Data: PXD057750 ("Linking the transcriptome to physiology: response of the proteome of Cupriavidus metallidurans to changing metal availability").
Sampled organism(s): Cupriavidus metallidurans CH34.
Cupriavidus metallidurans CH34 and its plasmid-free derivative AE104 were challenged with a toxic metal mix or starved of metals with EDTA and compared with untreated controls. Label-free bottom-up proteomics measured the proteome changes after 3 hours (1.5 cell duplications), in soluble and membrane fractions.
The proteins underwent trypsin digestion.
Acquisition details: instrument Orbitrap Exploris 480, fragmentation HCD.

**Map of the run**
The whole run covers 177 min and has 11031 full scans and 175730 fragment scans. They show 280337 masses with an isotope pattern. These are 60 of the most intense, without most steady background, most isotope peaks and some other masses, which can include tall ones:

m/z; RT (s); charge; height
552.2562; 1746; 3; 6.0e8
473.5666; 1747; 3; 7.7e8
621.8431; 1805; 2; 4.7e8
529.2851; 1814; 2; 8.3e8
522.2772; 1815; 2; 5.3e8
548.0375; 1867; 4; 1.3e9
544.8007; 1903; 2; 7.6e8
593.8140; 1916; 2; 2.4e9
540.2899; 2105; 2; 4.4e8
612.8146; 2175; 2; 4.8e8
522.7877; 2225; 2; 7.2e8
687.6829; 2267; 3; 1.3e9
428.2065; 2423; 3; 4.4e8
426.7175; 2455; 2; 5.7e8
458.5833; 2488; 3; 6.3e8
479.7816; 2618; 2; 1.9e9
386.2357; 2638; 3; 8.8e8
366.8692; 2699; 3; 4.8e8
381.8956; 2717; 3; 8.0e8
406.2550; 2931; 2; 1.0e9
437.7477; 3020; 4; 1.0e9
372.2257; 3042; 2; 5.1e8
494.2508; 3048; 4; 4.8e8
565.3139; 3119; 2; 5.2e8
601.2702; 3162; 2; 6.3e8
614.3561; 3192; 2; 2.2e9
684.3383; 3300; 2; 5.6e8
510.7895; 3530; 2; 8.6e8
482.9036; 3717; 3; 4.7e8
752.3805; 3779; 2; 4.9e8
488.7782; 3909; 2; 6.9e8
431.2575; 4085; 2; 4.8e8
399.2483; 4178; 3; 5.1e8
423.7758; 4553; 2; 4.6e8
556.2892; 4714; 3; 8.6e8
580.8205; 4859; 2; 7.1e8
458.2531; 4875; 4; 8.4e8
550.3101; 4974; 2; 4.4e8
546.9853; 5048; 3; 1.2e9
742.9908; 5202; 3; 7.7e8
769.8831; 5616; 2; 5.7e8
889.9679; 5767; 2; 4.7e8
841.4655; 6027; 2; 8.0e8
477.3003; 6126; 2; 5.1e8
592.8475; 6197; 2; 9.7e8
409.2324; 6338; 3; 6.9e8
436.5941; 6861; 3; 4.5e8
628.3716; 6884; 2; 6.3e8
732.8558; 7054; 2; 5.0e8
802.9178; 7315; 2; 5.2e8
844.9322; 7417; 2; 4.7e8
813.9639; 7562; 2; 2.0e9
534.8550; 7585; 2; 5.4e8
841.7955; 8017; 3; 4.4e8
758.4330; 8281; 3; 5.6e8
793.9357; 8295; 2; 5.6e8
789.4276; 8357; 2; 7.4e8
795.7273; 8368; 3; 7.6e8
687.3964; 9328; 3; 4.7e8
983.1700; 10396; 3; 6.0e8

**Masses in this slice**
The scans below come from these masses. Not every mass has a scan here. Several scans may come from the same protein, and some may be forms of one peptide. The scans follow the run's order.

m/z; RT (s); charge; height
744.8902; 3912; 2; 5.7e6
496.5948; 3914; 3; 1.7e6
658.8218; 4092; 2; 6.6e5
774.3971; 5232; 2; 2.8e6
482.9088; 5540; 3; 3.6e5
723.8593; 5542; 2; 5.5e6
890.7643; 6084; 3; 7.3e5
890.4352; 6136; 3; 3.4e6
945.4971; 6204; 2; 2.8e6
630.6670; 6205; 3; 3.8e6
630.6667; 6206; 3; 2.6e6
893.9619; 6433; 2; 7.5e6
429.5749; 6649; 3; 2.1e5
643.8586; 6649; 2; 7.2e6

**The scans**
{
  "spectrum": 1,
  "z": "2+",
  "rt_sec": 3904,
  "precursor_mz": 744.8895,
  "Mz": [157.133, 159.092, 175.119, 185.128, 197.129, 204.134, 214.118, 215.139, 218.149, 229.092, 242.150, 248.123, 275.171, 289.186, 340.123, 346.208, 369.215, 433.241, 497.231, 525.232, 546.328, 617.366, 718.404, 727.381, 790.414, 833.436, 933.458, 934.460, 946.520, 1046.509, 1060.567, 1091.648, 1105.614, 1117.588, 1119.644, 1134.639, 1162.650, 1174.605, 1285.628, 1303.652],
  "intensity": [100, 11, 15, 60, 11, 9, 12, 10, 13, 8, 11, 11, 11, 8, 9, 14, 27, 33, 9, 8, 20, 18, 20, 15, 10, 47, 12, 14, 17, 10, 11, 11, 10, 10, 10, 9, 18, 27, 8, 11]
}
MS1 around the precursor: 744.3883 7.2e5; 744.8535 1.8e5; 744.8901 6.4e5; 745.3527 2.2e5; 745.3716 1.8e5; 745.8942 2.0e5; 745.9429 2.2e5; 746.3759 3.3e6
Suggested sequence: ALEGGNIDTALSGAAK via the M+1 peak
Assignment confidence: 99%
Lower-ranked matches: none close
Annotation:
* 157.133 = a2
* 185.128 = b2
* 218.149 = y2
* 229.092 = GGN internal
* 289.186 = y3
* 346.208 = y4
* 433.241 = y5
* 525.232 = b6-17
* 546.328 = y6
* 617.366 = y7
* 718.404 = y8
* 833.436 = y9
* 946.520 = y10
* 1060.567 = y11
* 1117.588 = y12
* 1174.605 = y13
* 1285.628 = y14-18
* 1303.652 = y14

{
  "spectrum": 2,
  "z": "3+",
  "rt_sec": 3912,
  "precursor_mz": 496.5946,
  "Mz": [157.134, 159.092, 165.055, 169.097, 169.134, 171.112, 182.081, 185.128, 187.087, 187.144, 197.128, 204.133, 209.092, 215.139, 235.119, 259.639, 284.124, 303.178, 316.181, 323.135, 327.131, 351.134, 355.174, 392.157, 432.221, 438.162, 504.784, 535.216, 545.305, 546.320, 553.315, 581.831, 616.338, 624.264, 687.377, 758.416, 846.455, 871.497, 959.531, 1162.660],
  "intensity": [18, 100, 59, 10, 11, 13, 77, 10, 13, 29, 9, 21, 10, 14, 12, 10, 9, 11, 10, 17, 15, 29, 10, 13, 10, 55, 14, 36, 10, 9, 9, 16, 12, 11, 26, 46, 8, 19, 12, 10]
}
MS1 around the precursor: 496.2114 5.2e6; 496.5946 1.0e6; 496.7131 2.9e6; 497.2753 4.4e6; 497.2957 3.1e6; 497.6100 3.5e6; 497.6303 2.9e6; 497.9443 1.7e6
Suggested sequence: ALEGGNIDTALSGAAK
Assignment confidence: 60%
Lower-ranked matches: none close
Annotation:
* 157.134 = a2
* 185.128 = b2
* 546.320 = y6

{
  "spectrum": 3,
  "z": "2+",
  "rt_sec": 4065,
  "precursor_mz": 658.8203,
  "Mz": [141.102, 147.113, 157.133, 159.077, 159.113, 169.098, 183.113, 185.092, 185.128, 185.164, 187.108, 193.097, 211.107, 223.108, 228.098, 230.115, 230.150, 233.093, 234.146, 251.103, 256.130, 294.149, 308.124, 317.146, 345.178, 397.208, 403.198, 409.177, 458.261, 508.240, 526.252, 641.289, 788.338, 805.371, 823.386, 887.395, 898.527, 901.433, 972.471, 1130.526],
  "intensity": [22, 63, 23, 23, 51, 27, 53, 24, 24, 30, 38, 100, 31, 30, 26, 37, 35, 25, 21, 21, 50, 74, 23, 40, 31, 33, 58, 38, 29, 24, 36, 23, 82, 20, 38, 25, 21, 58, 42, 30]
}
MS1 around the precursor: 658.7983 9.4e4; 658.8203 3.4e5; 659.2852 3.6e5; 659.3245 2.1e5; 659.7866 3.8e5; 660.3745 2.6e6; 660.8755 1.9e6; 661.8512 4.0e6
Suggested sequence: VSSAALFDEYSK
Assignment confidence: 99%
Lower-ranked matches: none close
Annotation:
* 147.113 = y1
* 157.133 = AL-28 internal
* 159.077 = SA internal
* 159.113 = a2
* 169.098 = b2-18
* 185.128 = AL internal
* 187.108 = b2
* 223.108 = YS-28 internal
* 230.115 = SAA internal
* 233.093 = YS-18 internal
* 234.146 = y2
* 251.103 = YS internal
* 256.130 = b3-18
* 317.146 = SSAA internal
* 345.178 = b4
* 397.208 = y3
* 508.240 = y4-18
* 526.252 = y4
* 641.289 = y5
* 788.338 = y6
* 901.433 = y7
* 972.471 = y8
* 1130.526 = y10

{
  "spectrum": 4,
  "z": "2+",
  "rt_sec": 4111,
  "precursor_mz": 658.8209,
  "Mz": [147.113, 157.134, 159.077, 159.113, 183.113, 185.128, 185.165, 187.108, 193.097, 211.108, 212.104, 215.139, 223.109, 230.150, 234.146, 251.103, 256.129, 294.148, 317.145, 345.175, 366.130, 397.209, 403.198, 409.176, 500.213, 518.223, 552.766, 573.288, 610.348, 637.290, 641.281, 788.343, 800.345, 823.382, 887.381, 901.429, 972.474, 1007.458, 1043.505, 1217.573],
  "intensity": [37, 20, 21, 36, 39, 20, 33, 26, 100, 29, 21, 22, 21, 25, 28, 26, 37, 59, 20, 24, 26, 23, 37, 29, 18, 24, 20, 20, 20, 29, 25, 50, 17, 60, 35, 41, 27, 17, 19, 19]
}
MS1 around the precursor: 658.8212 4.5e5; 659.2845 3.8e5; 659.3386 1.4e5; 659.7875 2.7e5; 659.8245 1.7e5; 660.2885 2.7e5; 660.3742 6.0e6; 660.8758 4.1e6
The same precursor as scan 3. Shared peaks include that scan's b4, y1, y2, y3, y5, y6, y7 and y8.
Suggested sequence: VSSAALFDEYSK
Assignment confidence: 99%
Lower-ranked matches: none close
Annotation:
* 147.113 = y1
* 159.113 = a2
* 187.108 = b2
* 234.146 = y2
* 256.129 = b3-18
* 317.145 = SSAA internal
* 345.175 = b4
* 397.209 = y3
* 641.281 = y5
* 788.343 = y6
* 901.429 = y7
* 972.474 = y8
* 1043.505 = y9
* 1217.573 = y11

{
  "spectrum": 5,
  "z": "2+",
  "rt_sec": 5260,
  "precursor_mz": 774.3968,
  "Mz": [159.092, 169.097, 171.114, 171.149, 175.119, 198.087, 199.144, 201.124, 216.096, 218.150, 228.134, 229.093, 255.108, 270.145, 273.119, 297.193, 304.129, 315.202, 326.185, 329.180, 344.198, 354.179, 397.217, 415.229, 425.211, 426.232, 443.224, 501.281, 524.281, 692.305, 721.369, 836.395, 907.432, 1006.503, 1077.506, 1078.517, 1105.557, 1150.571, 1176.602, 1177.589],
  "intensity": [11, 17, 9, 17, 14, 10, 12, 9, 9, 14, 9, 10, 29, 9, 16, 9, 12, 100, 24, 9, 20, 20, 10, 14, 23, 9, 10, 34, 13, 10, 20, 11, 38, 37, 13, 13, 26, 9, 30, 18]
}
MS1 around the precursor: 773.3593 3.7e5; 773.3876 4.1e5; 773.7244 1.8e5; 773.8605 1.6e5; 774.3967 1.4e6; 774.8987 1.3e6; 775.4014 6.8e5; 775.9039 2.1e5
Suggested sequence: GGTGVAVVADGYWPAK
Assignment confidence: 99%
Lower-ranked matches: none close
Annotation:
* 159.092 = imm W
* 169.097 = PA internal
* 171.114 = VA internal
* 171.149 = VV-28 internal
* 198.087 = b3-18
* 199.144 = VV internal
* 201.124 = y2-17
* 216.096 = b3
* 218.150 = y2
* 228.134 = GVA internal
* 255.108 = b4-18
* 273.119 = b4
* 297.193 = y3-18
* 315.202 = y3
* 329.180 = TGVA internal
* 354.179 = b5-18
* 415.229 = a6
* 425.211 = b6-18
* 443.224 = b6
* 501.281 = y4
* 524.281 = b7-18
* 721.369 = y6
* 836.395 = y7
* 907.432 = y8
* 1006.503 = y9
* 1105.557 = y10
* 1176.602 = y11

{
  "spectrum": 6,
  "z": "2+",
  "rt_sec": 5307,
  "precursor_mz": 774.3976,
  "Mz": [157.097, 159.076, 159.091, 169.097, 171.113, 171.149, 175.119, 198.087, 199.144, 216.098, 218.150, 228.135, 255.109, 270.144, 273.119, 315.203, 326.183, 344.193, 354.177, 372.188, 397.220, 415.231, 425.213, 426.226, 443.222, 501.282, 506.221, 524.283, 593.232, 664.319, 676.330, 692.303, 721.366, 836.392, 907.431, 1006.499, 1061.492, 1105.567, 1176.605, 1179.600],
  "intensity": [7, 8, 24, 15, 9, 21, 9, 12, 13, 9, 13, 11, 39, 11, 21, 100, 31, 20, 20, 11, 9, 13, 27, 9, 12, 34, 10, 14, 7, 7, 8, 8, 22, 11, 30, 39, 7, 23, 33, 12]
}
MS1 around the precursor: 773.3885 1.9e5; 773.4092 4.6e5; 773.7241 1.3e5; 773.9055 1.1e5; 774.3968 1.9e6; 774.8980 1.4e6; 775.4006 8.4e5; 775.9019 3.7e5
The same precursor as scan 5. The peaks in common include that scan's y3, y4, y6, y7, y8, y9, y10 and y11.
Suggested sequence: GGTGVAVVADGYWPAK
Assignment confidence: 99%
Lower-ranked matches: none close
Annotation:
* 157.097 = GV internal
* 159.076 = GT internal
* 159.091 = imm W
* 169.097 = PA internal
* 171.113 = VA internal
* 171.149 = VV-28 internal
* 198.087 = b3-18
* 199.144 = VV internal
* 216.098 = b3
* 218.150 = y2
* 228.135 = GVA internal
* 255.109 = b4-18
* 273.119 = b4
* 315.203 = y3
* 344.193 = a5
* 354.177 = b5-18
* 372.188 = b5
* 415.231 = a6
* 425.213 = b6-18
* 443.222 = b6
* 501.282 = y4
* 524.283 = b7-18
* 721.366 = y6
* 836.392 = y7
* 907.431 = y8
* 1006.499 = y9
* 1105.567 = y10
* 1176.605 = y11

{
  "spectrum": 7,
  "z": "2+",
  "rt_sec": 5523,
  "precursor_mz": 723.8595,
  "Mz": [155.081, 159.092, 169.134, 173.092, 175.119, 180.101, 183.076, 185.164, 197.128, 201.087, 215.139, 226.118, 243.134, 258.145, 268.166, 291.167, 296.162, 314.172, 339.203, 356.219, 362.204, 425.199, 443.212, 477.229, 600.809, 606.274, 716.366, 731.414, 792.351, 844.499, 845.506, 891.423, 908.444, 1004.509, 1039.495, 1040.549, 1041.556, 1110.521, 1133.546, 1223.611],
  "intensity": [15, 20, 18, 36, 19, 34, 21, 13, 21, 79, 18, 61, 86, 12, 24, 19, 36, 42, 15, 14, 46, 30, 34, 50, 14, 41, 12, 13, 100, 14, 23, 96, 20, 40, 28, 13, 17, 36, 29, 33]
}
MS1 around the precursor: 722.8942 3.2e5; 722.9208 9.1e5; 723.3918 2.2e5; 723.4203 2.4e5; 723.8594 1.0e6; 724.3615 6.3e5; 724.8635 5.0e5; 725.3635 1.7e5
Suggested sequence: EALEIVWEDAGSK
Assignment confidence: 99%
Lower-ranked matches: none close
Annotation:
* 159.092 = imm W
* 173.092 = a2
* 183.076 = b2-18
* 201.087 = b2
* 215.139 = LE-28 internal
* 243.134 = LE internal
* 291.167 = y3
* 296.162 = b3-18
* 314.172 = b3
* 356.219 = LEI internal
* 362.204 = y4
* 425.199 = b4-18
* 443.212 = b4
* 477.229 = y5
* 606.274 = y6
* 792.351 = y7
* 891.423 = y8
* 1004.509 = y9
* 1133.546 = y10

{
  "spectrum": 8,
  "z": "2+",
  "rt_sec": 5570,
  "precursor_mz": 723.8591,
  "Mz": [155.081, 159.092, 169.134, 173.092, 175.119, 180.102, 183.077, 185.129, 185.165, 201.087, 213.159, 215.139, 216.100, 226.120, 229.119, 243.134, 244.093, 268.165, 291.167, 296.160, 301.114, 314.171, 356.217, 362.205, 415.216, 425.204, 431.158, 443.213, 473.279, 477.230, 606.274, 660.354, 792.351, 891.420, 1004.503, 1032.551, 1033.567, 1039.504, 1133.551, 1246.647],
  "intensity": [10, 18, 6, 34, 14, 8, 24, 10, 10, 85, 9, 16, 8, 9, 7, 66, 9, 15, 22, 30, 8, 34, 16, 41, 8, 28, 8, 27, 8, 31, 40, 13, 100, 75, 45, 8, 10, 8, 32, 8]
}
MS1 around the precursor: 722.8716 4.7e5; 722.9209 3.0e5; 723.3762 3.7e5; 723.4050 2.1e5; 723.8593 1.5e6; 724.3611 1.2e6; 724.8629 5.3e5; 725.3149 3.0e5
Same precursor as scan 7. Shared peaks include that scan's y3, y4, y5, y6, y7, y8, y9 and y10.
Suggested sequence: EALEIVWEDAGSK
Assignment confidence: 99%
Lower-ranked matches: none close
Annotation:
* 159.092 = imm W
* 173.092 = a2
* 183.077 = b2-18
* 185.129 = AL internal
* 185.165 = IV-28 internal
* 201.087 = b2
* 213.159 = IV internal
* 215.139 = LE-28 internal
* 243.134 = LE internal
* 244.093 = DAG internal
* 291.167 = y3
* 296.160 = b3-18
* 314.171 = b3
* 356.217 = LEI internal
* 362.205 = y4
* 415.216 = a4
* 425.204 = b4-18
* 431.158 = WED internal
* 443.213 = b4
* 477.230 = y5
* 606.274 = y6
* 792.351 = y7
* 891.420 = y8
* 1004.503 = y9
* 1133.551 = y10

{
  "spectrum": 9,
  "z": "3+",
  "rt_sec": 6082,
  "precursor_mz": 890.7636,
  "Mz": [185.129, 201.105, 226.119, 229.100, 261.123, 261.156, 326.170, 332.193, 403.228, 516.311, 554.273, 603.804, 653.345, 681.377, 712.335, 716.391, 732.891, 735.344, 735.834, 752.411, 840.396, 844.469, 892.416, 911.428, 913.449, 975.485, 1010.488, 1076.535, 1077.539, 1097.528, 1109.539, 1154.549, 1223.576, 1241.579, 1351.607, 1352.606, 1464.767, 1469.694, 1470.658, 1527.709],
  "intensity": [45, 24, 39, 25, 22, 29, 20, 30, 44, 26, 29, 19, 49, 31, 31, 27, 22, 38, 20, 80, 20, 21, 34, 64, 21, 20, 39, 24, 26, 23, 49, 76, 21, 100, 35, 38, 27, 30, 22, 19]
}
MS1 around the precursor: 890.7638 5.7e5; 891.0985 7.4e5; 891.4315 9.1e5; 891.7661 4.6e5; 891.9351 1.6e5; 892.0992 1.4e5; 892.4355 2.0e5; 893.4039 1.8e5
Suggested sequence: VPYLAHAPMEPLN[Deamidated]C[Carbamidomethyl]TMQAEIAANK
Assignment confidence: 90%
Lower-ranked matches: none close
Annotation:
* 261.156 = y2
* 326.170 = PLN[Deamidated] internal
* 332.193 = y3
* 403.228 = y4
* 516.311 = y5
* 603.804 = b11(2+)
* 653.345 = PYLAHA internal
* 681.377 = b6
* 716.391 = y7
* 752.411 = b7
* 844.469 = y8
* 911.428 = y16(2+)
* 975.485 = y9
* 1076.535 = y10
* 1077.539 = y10 isotope
* 1109.539 = b10
* 1351.607 = y12
* 1352.606 = y12 isotope

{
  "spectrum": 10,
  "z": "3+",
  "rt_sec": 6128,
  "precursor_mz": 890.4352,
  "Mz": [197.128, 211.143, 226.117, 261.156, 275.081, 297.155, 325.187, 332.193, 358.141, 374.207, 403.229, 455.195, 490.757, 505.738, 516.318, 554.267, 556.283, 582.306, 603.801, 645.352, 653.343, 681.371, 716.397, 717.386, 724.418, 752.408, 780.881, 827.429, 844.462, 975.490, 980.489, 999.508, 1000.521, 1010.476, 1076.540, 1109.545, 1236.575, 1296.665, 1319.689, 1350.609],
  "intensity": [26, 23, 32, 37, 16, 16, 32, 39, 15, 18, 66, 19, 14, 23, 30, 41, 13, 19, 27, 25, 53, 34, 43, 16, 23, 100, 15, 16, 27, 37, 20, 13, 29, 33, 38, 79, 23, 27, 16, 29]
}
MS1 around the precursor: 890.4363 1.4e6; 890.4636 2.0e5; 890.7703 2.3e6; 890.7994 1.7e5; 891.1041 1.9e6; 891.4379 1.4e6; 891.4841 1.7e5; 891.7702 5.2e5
Compared with scan 9, this peptide measures about 0.99 Da lighter. Shared peaks include that scan's y2, y3, y4, y5, y7, y8, y9 and y10. Shifted by that mass: scan 9's y12 to 1350.609.
Suggested sequence: VPYLAHAPMEPLNC[Carbamidomethyl]TMQAEIAANK
Assignment confidence: 99%
Lower-ranked matches: none close
Annotation:
* 197.128 = b2
* 211.143 = PL internal
* 261.156 = y2
* 275.081 = NC[Carbamidomethyl] internal
* 325.187 = PLN internal
* 332.193 = y3
* 358.141 = PME internal
* 374.207 = PYL internal
* 403.229 = y4
* 455.195 = PMEP internal
* 490.757 = b9(2+)
* 516.318 = y5
* 582.306 = PYLAH internal
* 603.801 = b11(2+)
* 645.352 = y6
* 653.343 = PYLAHA internal
* 681.371 = b6
* 716.397 = y7
* 724.418 = a7
* 752.408 = b7
* 780.881 = y14(2+)
* 827.429 = y8-17
* 844.462 = y8
* 975.490 = y9
* 980.489 = b9
* 1076.540 = y10
* 1109.545 = b10
* 1236.575 = y11
* 1319.689 = b12
* 1350.609 = y12

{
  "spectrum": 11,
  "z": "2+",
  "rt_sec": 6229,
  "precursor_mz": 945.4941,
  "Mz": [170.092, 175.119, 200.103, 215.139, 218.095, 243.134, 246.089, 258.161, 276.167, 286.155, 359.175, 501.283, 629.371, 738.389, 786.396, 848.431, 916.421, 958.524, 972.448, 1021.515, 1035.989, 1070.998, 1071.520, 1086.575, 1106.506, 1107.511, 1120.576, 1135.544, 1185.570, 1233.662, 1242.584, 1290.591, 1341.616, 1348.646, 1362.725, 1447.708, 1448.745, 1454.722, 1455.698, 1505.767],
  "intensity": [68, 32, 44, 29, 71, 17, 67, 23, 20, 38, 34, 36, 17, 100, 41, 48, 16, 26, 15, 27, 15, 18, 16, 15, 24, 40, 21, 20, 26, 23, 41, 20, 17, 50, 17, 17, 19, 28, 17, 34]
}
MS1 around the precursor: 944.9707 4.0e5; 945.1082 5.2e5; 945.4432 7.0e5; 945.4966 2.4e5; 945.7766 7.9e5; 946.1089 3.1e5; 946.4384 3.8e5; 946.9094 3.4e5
Suggested sequence: VWVGSQFQTIDQAAIAR
Assignment confidence: 99%
Lower-ranked matches: none close
Annotation:
* 175.119 = y1
* 258.161 = a2
* 286.155 = b2
* 629.371 = y6
* 786.396 = b7-18
* 958.524 = y9
* 1086.575 = y10
* 1233.662 = y11
* 1448.745 = y13
* 1505.767 = y14

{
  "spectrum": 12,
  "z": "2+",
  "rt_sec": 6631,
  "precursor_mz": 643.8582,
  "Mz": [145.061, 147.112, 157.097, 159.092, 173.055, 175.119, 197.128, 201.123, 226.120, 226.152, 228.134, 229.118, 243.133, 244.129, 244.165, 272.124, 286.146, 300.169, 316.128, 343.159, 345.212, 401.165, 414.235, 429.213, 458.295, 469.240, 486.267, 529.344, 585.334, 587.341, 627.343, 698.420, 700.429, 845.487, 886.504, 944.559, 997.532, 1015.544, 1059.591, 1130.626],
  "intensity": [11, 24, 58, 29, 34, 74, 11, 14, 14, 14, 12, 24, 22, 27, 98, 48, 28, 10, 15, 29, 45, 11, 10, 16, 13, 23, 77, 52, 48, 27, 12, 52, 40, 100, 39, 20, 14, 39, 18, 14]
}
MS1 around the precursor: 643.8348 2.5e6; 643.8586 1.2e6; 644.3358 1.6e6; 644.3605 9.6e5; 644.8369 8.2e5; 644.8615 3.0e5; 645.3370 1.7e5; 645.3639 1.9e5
Suggested sequence: GVADVFLVPVDR
Assignment confidence: 99%
Lower-ranked matches: none close
Annotation:
* 157.097 = b2
* 175.119 = y1
* 197.128 = VP internal
* 228.134 = b3
* 343.159 = b4
* 469.240 = y4-17
* 486.267 = y4
* 585.334 = y5
* 698.420 = y6
* 845.487 = y7
* 944.559 = y8
* 1059.591 = y9
* 1130.626 = y10
Likely also present: DGVEWLELTPK (2+, m/z 643.84): y1 147.112, b2 173.055, y2 244.165, b3 272.124, y3 345.212, b4 401.165, y4 458.295, y5 587.341, y7 886.504, y8 1015.544

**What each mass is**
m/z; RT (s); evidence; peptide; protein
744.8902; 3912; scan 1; ALEGGNIDTALSGAAK via the M+1 peak; iorB
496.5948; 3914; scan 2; ALEGGNIDTALSGAAK (uncertain); iorB, if the peptide is right
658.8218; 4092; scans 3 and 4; VSSAALFDEYSK; iorB
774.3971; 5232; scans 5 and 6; GGTGVAVVADGYWPAK; iorB
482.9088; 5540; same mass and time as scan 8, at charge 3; EALEIVWEDAGSK; iorB
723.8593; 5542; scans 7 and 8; EALEIVWEDAGSK; iorB
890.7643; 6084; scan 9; VPYLAHAPMEPLN[Deamidated]C[Carbamidomethyl]TMQAEIAANK; iorB
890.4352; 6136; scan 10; VPYLAHAPMEPLNC[Carbamidomethyl]TMQAEIAANK; iorB
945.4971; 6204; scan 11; VWVGSQFQTIDQAAIAR; iorB
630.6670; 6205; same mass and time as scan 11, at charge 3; VWVGSQFQTIDQAAIAR; iorB
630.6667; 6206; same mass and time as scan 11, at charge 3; VWVGSQFQTIDQAAIAR; iorB
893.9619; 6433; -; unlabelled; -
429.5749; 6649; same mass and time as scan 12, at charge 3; GVADVFLVPVDR; iorB
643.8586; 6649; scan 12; GVADVFLVPVDR; iorB

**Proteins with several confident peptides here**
- Scans 1, 3, 4, 5, 6, 7, 8, 9, 10, 11 and 12: 7 peptides of Isoquinoline 1-oxidoreductase subunit beta (iorB, Q1LQU5). These scans cover residues 268-295, 299-323, 334-349, 357-380 and 386-402 of its 750 residues. Scan 2 may belong here too.